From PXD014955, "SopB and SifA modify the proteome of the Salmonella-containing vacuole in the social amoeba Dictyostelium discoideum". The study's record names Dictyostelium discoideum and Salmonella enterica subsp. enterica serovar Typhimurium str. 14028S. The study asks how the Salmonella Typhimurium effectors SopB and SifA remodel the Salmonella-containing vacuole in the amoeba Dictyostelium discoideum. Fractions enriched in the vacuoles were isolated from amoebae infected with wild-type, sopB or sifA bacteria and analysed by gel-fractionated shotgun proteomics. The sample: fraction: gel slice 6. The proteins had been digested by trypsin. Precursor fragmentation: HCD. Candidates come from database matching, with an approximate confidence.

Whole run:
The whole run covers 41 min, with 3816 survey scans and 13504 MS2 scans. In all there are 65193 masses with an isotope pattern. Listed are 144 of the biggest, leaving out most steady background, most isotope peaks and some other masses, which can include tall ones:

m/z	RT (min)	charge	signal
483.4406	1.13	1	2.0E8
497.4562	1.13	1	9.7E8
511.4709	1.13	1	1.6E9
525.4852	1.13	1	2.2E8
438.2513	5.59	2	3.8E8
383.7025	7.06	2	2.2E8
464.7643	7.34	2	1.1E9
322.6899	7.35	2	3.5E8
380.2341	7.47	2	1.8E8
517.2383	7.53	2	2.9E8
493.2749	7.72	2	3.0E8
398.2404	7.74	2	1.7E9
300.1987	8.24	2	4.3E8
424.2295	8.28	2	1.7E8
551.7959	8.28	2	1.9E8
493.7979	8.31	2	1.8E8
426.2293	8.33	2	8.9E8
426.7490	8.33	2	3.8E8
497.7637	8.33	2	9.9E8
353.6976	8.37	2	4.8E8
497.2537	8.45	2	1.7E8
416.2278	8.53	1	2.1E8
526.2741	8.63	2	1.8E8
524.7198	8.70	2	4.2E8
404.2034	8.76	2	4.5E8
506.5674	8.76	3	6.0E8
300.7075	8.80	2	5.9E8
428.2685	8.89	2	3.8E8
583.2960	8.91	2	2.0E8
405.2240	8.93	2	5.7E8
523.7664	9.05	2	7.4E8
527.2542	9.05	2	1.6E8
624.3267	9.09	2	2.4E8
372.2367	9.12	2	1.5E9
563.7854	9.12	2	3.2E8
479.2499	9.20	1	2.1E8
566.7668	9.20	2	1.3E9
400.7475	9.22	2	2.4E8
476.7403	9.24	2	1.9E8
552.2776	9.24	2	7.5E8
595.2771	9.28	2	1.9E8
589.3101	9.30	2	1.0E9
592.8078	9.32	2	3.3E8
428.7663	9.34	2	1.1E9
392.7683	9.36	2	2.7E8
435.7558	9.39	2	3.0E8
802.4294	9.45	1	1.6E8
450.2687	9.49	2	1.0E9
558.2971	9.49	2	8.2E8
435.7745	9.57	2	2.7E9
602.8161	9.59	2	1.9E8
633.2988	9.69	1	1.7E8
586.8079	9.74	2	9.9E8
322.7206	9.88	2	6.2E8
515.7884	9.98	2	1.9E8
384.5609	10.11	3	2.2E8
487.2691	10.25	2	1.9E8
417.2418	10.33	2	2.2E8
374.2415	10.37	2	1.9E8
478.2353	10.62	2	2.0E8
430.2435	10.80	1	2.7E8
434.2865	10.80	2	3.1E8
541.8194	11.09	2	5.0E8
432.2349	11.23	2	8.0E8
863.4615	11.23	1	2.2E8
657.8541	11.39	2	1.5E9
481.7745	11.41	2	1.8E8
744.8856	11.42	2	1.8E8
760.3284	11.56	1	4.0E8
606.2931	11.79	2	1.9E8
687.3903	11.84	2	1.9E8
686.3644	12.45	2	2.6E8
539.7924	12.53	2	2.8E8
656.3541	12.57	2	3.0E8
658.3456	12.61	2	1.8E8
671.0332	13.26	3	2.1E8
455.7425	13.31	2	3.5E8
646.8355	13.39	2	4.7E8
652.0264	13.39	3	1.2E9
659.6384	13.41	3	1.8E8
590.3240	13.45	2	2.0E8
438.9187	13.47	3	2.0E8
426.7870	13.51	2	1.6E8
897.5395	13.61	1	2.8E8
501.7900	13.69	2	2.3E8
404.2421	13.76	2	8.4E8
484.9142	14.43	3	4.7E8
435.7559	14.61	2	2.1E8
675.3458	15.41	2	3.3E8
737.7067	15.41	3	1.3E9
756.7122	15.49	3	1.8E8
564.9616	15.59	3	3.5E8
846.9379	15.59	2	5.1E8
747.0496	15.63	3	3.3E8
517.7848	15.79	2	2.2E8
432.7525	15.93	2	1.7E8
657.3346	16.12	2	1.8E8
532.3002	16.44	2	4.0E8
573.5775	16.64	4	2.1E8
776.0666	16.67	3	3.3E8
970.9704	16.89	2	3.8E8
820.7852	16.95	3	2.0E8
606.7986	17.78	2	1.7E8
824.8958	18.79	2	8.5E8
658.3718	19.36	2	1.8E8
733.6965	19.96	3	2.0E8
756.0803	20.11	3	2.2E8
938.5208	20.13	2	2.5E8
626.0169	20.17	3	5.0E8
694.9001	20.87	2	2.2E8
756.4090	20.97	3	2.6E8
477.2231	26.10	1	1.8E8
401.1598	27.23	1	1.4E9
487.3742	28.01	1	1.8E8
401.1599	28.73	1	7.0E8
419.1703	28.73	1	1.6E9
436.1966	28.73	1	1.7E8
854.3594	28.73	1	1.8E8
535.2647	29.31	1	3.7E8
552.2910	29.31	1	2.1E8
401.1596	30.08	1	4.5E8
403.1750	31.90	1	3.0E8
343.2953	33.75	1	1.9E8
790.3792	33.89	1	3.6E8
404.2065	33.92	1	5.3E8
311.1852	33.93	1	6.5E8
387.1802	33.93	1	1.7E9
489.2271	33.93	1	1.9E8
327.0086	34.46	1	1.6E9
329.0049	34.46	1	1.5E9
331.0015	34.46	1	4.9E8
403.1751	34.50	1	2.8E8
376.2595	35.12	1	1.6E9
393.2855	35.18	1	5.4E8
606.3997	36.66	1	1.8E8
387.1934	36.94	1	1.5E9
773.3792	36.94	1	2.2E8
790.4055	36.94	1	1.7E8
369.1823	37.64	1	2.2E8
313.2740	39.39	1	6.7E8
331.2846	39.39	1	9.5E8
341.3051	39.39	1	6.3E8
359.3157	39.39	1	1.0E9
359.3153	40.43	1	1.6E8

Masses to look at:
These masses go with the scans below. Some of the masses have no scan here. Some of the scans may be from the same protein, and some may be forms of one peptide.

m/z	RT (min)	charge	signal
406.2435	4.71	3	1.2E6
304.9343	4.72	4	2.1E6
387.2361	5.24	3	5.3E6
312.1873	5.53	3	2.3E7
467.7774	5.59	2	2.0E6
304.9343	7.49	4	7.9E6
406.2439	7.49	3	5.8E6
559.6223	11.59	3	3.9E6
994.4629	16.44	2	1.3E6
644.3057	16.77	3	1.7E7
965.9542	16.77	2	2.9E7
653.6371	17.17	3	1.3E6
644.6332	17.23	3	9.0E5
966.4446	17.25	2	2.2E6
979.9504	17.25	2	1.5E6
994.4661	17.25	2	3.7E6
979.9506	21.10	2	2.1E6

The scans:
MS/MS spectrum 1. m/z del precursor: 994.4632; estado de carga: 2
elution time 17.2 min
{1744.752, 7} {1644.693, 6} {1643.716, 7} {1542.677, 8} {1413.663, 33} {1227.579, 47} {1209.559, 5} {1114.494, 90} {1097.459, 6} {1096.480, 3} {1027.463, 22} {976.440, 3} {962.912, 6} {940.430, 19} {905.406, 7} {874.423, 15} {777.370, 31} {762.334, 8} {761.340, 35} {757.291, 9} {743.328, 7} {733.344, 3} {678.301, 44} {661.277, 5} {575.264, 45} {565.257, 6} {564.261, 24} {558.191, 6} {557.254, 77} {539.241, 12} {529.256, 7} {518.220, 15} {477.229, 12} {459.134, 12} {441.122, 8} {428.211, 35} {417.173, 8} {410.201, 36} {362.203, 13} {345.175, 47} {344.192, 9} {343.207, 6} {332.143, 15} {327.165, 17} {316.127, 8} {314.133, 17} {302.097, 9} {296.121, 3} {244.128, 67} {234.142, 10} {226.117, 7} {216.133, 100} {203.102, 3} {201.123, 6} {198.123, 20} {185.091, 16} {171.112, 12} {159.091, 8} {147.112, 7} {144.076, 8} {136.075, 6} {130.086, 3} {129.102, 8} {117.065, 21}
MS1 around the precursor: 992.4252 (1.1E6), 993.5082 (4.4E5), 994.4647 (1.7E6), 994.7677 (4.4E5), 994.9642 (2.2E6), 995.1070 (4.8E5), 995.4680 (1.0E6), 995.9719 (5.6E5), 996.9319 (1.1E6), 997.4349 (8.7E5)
ID: [+57.0215]-SVTTEWISSYVNSDQSK
Confidence: medium, 75%
Interpreted peaks: 117.065 a1, 129.102 y1-H2O, 130.086 y1-NH3, 136.075 imm Y, 147.112 y1, 159.091 imm W, 185.091 int(TT-H2O), 201.123 int(VT), 203.102 int(TT), 216.133 a2, 226.117 b2-H2O, 234.142 y2, 244.128 b2, 314.133 int(TTE-H2O), 316.127 int(EW), 327.165 b3-H2O, 332.143 int(TTE), 344.192 y3-H2O, 345.175 b3, 362.203 y3, 417.173 int(TEW), 428.211 b4-H2O, 477.229 y4, 518.220 int(TTEW), 557.254 b5-H2O, 564.261 y5, 575.264 b5, 661.277 y6-NH3, 678.301 y6, 733.344 a6, 743.328 b6-H2O, 761.340 b6, 777.370 y7, 874.423 b7, 940.430 y8, 1027.463 y9, 1096.480 y10-H2O, 1097.459 y10-NH3, 1114.494 y10, 1209.559 y11-H2O, 1227.579 y11, 1413.663 y12

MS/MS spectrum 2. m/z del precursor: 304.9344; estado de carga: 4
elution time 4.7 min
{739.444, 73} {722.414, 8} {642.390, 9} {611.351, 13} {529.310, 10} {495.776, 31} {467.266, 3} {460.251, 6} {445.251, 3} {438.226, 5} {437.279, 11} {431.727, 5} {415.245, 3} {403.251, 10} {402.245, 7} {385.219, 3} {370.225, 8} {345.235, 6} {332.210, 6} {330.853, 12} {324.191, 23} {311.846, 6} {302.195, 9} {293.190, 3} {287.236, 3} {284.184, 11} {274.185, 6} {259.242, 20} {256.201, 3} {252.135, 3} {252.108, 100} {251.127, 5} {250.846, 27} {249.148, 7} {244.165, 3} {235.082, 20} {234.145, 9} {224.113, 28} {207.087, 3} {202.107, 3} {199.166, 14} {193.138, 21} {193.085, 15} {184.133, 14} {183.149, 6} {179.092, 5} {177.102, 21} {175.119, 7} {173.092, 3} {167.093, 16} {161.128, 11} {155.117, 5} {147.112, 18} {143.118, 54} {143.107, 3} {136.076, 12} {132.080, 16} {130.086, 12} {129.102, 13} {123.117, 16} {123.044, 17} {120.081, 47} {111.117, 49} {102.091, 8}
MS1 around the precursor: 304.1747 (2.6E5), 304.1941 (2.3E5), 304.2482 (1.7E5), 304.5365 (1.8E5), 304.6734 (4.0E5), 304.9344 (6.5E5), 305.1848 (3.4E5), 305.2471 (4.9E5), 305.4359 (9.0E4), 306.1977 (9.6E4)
ID: ILGH[+57.0215]PIERPK
Confidence: medium, 70%
Next best: [+57.0215]-ILGHPIERPK, very low, 20%
The fragments leave the site open.
Interpreted peaks (top candidate): 129.102 y1-H2O, 130.086 y1-NH3, 147.112 y1, 244.165 y2, 256.201 a3, 311.846 y7+++, 330.853 y8+++, 370.225 y6++, 467.266 y7++, 495.776 y8++, 529.310 y4, 642.390 y5, 722.414 y6-NH3, 739.444 y6

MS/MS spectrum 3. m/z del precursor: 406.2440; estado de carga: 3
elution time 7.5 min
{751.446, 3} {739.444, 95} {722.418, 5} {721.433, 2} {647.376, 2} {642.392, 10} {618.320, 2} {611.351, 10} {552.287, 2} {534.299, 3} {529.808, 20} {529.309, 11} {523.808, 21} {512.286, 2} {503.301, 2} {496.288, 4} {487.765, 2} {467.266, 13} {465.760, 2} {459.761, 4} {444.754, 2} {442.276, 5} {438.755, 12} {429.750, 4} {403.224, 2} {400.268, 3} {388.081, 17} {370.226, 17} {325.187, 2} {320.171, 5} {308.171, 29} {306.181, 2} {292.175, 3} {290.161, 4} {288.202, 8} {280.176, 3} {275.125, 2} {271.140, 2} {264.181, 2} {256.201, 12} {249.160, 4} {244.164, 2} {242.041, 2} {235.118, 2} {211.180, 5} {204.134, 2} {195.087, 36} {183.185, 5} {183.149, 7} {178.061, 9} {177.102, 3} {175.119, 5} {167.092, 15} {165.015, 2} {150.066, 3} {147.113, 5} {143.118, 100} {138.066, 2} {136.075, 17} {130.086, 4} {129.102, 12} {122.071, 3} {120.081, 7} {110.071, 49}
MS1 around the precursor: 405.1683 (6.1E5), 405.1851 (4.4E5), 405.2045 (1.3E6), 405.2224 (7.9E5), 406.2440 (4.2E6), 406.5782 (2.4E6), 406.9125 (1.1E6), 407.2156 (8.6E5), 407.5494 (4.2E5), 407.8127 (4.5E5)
ID: [+57.0215]-ILGHPIERPK
Confidence: fairly high, 90%
Interpreted peaks: 110.071 imm H, 129.102 y1-H2O, 130.086 y1-NH3, 143.118 a1, 147.113 y1, 167.092 int(GH-CO), 195.087 int(GH), 235.118 int(HP), 244.164 y2, 256.201 a2, 308.171 int(LGH), 370.226 y6++, 400.268 y3, 429.750 y7-H2O++, 438.755 y7++, 467.266 y8++, 496.288 int(PIER), 512.286 y4-NH3, 523.808 y9++, 529.309 y4, 642.392 y5, 721.433 y6-H2O, 722.418 y6-NH3, 739.444 y6

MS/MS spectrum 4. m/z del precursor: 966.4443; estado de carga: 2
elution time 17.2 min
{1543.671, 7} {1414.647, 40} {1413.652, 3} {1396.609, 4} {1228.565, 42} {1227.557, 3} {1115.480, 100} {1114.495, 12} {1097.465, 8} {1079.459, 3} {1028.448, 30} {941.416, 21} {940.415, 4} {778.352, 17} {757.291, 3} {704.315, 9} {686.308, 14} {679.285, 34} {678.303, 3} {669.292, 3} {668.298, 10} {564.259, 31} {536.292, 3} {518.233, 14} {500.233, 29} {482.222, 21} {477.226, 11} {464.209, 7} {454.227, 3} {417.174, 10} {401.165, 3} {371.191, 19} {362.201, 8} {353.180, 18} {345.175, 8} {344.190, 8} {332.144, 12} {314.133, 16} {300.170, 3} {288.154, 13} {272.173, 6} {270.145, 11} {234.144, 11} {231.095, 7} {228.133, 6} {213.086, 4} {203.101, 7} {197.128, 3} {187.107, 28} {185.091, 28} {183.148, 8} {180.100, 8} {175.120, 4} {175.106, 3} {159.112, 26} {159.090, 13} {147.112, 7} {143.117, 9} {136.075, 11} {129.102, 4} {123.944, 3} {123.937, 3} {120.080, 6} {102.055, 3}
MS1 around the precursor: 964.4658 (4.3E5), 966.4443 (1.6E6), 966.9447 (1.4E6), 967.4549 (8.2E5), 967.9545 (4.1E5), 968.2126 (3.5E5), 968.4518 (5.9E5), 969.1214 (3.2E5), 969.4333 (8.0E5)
ID: SVTTEWISSYVN[+0.9840]SDQSK
Confidence: high, 99%
Interpreted peaks: 102.055 imm E, 129.102 y1-H2O, 136.075 imm Y, 147.112 y1, 159.090 imm W, 159.112 a2, 175.106 int(TT-CO), 185.091 int(TT-H2O), 187.107 b2, 203.101 int(TT), 213.086 int(TE-H2O), 231.095 int(TE), 234.144 y2, 270.145 b3-H2O, 272.173 int(WI-CO), 288.154 b3, 300.170 int(WI), 314.133 int(TTE-H2O), 332.144 int(TTE), 344.190 y3-H2O, 345.175 y3-NH3, 362.201 y3, 371.191 b4-H2O, 417.174 int(TEW), 477.226 y4, 500.233 b5-H2O, 564.259 y5, 679.285 y6, 686.308 b6-H2O, 704.315 b6, 778.352 y7, 941.416 y8, 1028.448 y9, 1097.465 y10-H2O, 1115.480 y10, 1228.565 y11, 1414.647 y12, 1543.671 y13

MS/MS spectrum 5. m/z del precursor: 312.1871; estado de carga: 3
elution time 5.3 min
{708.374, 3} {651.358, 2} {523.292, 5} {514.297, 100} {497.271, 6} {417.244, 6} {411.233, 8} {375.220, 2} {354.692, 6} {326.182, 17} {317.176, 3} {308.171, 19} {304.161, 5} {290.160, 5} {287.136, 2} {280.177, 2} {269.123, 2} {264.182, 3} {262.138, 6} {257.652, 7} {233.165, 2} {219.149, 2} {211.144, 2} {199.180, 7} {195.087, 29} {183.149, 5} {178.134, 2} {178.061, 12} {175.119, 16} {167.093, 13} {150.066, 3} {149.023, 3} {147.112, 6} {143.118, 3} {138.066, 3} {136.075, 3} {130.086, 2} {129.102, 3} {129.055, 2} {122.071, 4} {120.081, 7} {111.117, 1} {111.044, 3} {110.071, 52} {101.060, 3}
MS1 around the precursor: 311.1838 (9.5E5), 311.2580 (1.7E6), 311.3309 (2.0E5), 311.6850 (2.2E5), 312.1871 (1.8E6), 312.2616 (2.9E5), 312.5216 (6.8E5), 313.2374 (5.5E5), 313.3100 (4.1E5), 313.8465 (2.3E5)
ID: ILGHPIER
Confidence: high, 99%
Interpreted peaks: 110.071 imm H, 167.093 int(GH-CO), 175.119 y1, 183.149 int(PI-CO), 195.087 int(GH), 199.180 a2, 211.144 int(PI), 257.652 y4++, 287.136 y2-NH3, 304.161 y2, 308.171 int(LGH), 317.176 y5-H2O++, 326.182 y5++, 354.692 y6++, 411.233 y7++, 417.244 y3, 497.271 y4-NH3, 514.297 y4, 651.358 y5, 708.374 y6

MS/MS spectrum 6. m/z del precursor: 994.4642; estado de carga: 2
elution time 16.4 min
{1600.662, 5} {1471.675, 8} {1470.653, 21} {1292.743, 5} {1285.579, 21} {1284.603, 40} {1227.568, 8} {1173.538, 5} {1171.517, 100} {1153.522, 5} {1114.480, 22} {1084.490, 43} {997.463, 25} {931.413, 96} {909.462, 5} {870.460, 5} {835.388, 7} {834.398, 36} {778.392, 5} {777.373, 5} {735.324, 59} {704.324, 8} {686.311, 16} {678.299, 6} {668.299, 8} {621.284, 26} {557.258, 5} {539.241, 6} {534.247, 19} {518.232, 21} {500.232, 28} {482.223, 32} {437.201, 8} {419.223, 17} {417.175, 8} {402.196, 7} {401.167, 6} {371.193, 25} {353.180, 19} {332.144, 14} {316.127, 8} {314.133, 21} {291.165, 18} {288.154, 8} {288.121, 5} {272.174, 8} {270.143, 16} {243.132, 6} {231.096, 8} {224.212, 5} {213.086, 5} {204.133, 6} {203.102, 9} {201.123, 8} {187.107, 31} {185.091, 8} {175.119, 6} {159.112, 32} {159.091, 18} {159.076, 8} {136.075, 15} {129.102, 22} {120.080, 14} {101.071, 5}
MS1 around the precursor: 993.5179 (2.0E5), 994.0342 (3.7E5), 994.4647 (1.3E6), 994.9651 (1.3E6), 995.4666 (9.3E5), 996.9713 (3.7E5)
ID: no peptide assigned

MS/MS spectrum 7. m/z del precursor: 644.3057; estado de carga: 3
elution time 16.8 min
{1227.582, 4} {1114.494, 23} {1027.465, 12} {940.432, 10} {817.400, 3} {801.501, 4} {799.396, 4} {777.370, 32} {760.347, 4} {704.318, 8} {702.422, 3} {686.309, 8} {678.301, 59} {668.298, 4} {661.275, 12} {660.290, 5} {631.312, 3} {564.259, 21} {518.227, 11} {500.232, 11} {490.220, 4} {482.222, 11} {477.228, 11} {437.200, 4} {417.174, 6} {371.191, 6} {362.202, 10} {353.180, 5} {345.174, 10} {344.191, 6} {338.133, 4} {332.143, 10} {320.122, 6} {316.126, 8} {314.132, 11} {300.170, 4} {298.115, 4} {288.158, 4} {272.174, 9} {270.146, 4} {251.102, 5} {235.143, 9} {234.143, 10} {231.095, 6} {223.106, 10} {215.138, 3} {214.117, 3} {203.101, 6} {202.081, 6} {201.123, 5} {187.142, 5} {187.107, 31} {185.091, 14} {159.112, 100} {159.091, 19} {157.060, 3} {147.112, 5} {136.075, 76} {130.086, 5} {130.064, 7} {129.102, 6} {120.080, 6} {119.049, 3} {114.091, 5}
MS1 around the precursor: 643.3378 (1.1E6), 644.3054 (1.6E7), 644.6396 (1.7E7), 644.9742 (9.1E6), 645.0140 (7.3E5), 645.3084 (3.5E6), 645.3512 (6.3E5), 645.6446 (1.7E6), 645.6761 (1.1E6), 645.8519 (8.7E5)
Against scan 4, this peptide measures about 0.98 Da lighter. Shared peaks include scan 4's b2, b6, y1, y2, y3, y4 and y5. Moved by the same mass: scan 4's y6 to 678.301, y7 to 777.370, y8 to 940.432, y9 to 1027.465, y10 to 1114.494.
ID: SVTTEWISSYVNSDQSK
Confidence: high, 99%
Interpreted peaks: 129.102 y1-H2O, 130.086 y1-NH3, 136.075 imm Y, 147.112 y1, 159.091 imm W, 159.112 a2, 185.091 int(TT-H2O), 187.107 b2, 201.123 int(VT), 202.081 int(NS), 203.101 int(TT), 214.117 int(VN), 223.106 int(SY-CO), 231.095 int(TE), 234.143 y2, 251.102 int(SY), 270.146 b3-H2O, 272.174 int(WI-CO), 298.115 int(EW-H2O), 300.170 int(WI), 314.132 int(TTE-H2O), 316.126 int(EW), 320.122 int(SSY-H2O), 332.143 int(TTE), 338.133 int(SSY), 344.191 y3-H2O, 345.174 y3-NH3, 362.202 y3, 371.191 b4-H2O, 417.174 int(TEW), 437.200 int(SSYV), 477.228 y4, 500.232 b5-H2O, 564.259 y5, 660.290 y6-H2O, 661.275 y6-NH3, 678.301 y6, 686.309 b6-H2O, 704.318 b6, 760.347 y7-NH3, 777.370 y7, 799.396 b7-H2O, 817.400 b7, 940.432 y8, 1027.465 y9, 1114.494 y10, 1227.582 y11

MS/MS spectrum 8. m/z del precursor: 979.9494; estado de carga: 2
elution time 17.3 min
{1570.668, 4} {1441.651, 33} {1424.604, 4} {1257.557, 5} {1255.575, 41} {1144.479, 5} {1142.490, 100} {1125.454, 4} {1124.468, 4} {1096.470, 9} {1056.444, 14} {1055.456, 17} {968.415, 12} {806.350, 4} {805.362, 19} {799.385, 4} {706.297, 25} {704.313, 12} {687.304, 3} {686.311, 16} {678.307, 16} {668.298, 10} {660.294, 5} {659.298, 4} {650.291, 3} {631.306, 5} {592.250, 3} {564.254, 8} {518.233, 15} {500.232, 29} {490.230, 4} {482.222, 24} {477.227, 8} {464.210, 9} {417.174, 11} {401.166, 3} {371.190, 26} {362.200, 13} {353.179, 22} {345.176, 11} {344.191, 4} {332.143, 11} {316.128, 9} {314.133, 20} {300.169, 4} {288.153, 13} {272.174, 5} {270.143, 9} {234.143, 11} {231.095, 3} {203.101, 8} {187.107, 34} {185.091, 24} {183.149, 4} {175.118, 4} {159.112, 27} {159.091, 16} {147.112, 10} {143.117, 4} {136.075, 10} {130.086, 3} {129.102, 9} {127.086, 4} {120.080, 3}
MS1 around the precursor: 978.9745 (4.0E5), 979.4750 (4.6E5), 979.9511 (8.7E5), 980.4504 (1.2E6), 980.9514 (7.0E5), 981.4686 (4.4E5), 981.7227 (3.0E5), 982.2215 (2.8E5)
Relative to scan 7, this peptide measures about 27.99 Da heavier. Recurring here: that scan's b2, b6, y1, y2, y3 and y4. Moved by the same mass: scan 7's y5 to 592.250, y6 to 706.297, y7 to 805.362, y8 to 968.415, y9 to 1055.456.
ID: SVTTEWISSYVNS[+27.9949]DQSK
Confidence: fairly high, 85%
Interpreted peaks: 129.102 y1-H2O, 130.086 y1-NH3, 136.075 imm Y, 147.112 y1, 159.091 imm W, 159.112 a2, 185.091 int(TT-H2O), 187.107 b2, 203.101 int(TT), 231.095 int(TE), 234.143 y2, 270.143 b3-H2O, 272.174 int(WI-CO), 288.153 b3, 300.169 int(WI), 314.133 int(TTE-H2O), 316.128 int(EW), 332.143 int(TTE), 344.191 y3-H2O, 345.176 y3-NH3, 362.200 y3, 371.190 b4-H2O, 417.174 int(TEW), 464.210 int(SYVN), 477.227 y4, 500.232 b5-H2O, 518.233 b5, 592.250 y5, 686.311 b6-H2O, 704.313 b6, 706.297 y6, 799.385 b7-H2O, 805.362 y7, 968.415 y8, 1055.456 y9, 1124.468 y10-H2O, 1125.454 y10-NH3, 1142.490 y10, 1255.575 y11, 1424.604 y12-NH3, 1441.651 y12, 1570.668 y13

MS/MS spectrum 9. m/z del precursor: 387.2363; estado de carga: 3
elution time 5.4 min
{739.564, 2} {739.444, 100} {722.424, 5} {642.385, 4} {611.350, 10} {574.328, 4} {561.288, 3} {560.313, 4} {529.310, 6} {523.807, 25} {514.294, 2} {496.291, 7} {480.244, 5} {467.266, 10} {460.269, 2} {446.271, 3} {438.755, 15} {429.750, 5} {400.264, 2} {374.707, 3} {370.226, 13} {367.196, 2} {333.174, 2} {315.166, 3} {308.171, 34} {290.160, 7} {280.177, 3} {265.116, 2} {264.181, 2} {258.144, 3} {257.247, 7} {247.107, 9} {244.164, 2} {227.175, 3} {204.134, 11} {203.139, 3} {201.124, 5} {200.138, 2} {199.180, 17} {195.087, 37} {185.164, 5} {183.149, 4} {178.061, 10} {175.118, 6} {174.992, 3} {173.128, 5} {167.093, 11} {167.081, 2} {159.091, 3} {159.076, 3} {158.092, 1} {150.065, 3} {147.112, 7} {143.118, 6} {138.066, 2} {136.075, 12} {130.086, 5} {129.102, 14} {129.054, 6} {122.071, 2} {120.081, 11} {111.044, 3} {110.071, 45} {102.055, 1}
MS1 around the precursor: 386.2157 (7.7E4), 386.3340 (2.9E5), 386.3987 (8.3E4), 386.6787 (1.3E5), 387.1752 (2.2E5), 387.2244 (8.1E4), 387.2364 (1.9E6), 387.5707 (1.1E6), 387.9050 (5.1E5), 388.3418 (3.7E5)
Compared with scan 3, this peptide measures about 57.02 Da lighter. The peaks in common include scan 3's y2, y3, y4, y6, y6++, y7++, y8++ and y9++.
ID: ILGHPIERPK
Confidence: high, 99%
Interpreted peaks: 102.055 imm E, 110.071 imm H, 129.102 y1-H2O, 130.086 y1-NH3, 147.112 y1, 167.093 int(GH-CO), 195.087 int(GH), 199.180 a2, 227.175 b2, 244.164 y2, 308.171 int(LGH), 370.226 y6++, 400.264 y3, 429.750 y7-H2O++, 438.755 y7++, 467.266 y8++, 523.807 y9++, 529.310 y4, 722.424 y6-NH3, 739.444 y6

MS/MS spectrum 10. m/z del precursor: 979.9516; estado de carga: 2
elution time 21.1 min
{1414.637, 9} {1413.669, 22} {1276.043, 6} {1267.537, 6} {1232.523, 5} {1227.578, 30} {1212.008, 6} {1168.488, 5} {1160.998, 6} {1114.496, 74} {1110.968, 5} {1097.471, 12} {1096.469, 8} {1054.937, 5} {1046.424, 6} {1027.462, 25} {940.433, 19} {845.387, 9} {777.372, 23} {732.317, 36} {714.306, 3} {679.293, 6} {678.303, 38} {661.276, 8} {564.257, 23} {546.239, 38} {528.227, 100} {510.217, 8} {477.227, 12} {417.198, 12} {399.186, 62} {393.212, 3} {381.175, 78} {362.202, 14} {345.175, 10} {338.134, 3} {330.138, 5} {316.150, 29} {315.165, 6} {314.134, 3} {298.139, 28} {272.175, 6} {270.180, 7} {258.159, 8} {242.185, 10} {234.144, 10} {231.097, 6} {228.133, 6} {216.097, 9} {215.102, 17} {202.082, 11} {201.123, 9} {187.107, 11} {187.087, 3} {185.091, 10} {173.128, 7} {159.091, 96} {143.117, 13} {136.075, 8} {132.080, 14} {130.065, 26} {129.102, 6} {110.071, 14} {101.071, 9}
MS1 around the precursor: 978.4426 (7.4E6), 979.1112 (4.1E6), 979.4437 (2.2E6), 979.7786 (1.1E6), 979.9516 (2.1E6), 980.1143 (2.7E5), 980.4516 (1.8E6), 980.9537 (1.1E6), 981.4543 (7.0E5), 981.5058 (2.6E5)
The same precursor as scan 8, but 4 min later. A modification may sit on another residue here, which would move the fragments between the two sites. Recurring here: scan 8's y2, y3 and y4.
ID: [+27.9949]-SVTTEWISSYVNSDQSK
Confidence: fairly high, 85%
Interpreted peaks: 101.071 imm Q, 129.102 y1-H2O, 136.075 imm Y, 159.091 imm W, 173.128 int(VT-CO), 187.107 a2, 201.123 int(VT), 202.082 int(NS), 215.102 b2, 216.097 int(QS), 231.097 int(TE), 234.144 y2, 298.139 b3-H2O, 316.150 b3, 338.134 int(SSY), 345.175 y3-NH3, 362.202 y3, 399.186 b4-H2O, 417.198 b4, 477.227 y4, 528.227 b5-H2O, 546.239 b5, 564.257 y5, 661.276 y6-NH3, 678.303 y6, 714.306 b6-H2O, 732.317 b6, 777.372 y7, 940.433 y8, 1027.462 y9, 1097.471 y10-NH3, 1114.496 y10, 1227.578 y11, 1413.669 y12

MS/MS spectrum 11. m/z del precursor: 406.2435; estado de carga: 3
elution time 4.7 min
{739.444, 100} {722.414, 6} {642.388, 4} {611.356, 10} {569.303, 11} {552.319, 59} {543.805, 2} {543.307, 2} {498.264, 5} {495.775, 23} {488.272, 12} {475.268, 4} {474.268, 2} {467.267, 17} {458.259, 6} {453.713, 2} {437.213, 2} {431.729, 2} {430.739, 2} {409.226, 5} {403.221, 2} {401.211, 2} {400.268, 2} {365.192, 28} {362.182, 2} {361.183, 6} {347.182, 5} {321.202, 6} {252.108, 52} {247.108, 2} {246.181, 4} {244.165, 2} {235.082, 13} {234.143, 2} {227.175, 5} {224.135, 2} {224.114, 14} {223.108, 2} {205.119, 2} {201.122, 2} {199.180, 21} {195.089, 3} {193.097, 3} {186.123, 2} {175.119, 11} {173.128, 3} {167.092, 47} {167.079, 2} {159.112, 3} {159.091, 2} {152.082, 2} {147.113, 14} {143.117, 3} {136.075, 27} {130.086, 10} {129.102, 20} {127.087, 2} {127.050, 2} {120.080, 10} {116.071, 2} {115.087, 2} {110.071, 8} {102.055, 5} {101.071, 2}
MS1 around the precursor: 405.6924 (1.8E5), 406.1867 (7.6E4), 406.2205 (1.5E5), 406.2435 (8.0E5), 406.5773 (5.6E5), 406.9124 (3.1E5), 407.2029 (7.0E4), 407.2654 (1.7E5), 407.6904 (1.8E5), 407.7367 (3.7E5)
Same precursor as scan 3, but 3 min earlier. A modification may sit on another residue here, which would move the fragments between the two sites. Recurring here: scan 3's y1, y2, y3, y5 and y6.
ID: ILGH[+57.0215]PIERPK
Confidence: fairly high, 90%
Interpreted peaks: 102.055 imm E, 110.071 imm H, 129.102 y1-H2O, 130.086 y1-NH3, 147.113 y1, 199.180 a2, 224.114 int(GH[+57.0215]-CO), 227.175 b2, 244.165 y2, 252.108 int(GH[+57.0215]), 365.192 int(LGH[+57.0215]), 400.268 y3, 458.259 y7-H2O++, 467.267 y7++, 495.775 y8++, 543.805 y9-NH3++, 552.319 y9++, 642.388 y5, 722.414 y6-NH3, 739.444 y6

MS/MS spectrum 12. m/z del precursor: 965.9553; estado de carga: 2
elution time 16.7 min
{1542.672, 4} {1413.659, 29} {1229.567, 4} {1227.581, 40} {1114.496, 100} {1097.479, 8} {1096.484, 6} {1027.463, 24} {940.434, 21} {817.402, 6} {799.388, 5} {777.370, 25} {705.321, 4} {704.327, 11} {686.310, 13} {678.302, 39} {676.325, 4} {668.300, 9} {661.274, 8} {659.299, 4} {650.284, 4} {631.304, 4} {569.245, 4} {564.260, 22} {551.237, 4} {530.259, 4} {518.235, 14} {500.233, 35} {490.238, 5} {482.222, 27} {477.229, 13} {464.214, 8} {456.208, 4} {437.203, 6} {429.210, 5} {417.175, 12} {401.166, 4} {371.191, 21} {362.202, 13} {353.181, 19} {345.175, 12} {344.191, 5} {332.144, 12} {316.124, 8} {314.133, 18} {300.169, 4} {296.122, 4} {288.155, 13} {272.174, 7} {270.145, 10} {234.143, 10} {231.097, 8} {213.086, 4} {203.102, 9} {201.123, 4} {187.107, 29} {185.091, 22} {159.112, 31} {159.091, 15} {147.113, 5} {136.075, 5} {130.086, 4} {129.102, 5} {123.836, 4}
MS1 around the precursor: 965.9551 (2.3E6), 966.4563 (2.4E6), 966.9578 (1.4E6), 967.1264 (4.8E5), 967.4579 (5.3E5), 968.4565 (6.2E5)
The same neutral mass as scan 7, in a different charge state and at about the same time. The peaks in common include scan 7's y4, y5, y6, y7, y8, y9, y10 and y11.
ID: SVTTEWISSYVNSDQSK
Confidence: high, 99%
Interpreted peaks: 129.102 y1-H2O, 130.086 y1-NH3, 136.075 imm Y, 147.113 y1, 159.091 imm W, 159.112 a2, 185.091 int(TT-H2O), 187.107 b2, 201.123 int(VT), 203.102 int(TT), 213.086 int(TE-H2O), 231.097 int(TE), 234.143 y2, 270.145 b3-H2O, 272.174 int(WI-CO), 288.155 b3, 300.169 int(WI), 314.133 int(TTE-H2O), 332.144 int(TTE), 344.191 y3-H2O, 345.175 y3-NH3, 362.202 y3, 371.191 b4-H2O, 417.175 int(TEW), 429.210 int(EWI), 437.203 int(SSYV), 464.214 int(SYVN), 477.229 y4, 500.233 b5-H2O, 530.259 int(TEWI), 564.260 y5, 661.274 y6-NH3, 676.325 a6, 678.302 y6, 686.310 b6-H2O, 704.327 b6, 777.370 y7, 799.388 b7-H2O, 817.402 b7, 940.434 y8, 1027.463 y9, 1096.484 y10-H2O, 1097.479 y10-NH3, 1114.496 y10, 1227.581 y11, 1413.659 y12

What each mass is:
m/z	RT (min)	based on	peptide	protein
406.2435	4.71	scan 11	ILGH[+57.0215]PIERPK	cs
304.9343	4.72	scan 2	ILGH[+57.0215]PIERPK (site uncertain)	cs
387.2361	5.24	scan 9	ILGHPIERPK	cs
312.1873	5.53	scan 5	ILGHPIER	cs
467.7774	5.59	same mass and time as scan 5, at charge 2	ILGHPIER	cs
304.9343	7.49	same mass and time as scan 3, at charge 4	[+57.0215]-ILGHPIERPK	cs
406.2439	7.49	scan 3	[+57.0215]-ILGHPIERPK	cs
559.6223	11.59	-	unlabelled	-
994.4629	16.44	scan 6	unlabelled	-
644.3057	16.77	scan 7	SVTTEWISSYVNSDQSK	cs
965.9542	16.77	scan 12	SVTTEWISSYVNSDQSK	cs
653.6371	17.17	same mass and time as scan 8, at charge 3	SVTTEWISSYVNS[+27.9949]DQSK	cs
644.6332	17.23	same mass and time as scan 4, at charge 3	SVTTEWISSYVN[+0.9840]SDQSK	cs
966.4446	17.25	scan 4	SVTTEWISSYVN[+0.9840]SDQSK	cs
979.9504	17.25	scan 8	SVTTEWISSYVNS[+27.9949]DQSK	cs
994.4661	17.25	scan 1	[+57.0215]-SVTTEWISSYVNSDQSK (uncertain)	cs, if the peptide is right
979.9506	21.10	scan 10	[+27.9949]-SVTTEWISSYVNSDQSK	cs

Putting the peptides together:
- Scans 2, 3, 4, 5, 7, 8, 9, 10, 11 and 12: 3 peptides of Citrate synthase, mitochondrial (cs, Q553V1). These scans cover residues 433-459 of its 460 residues. Scan 1 may belong here too.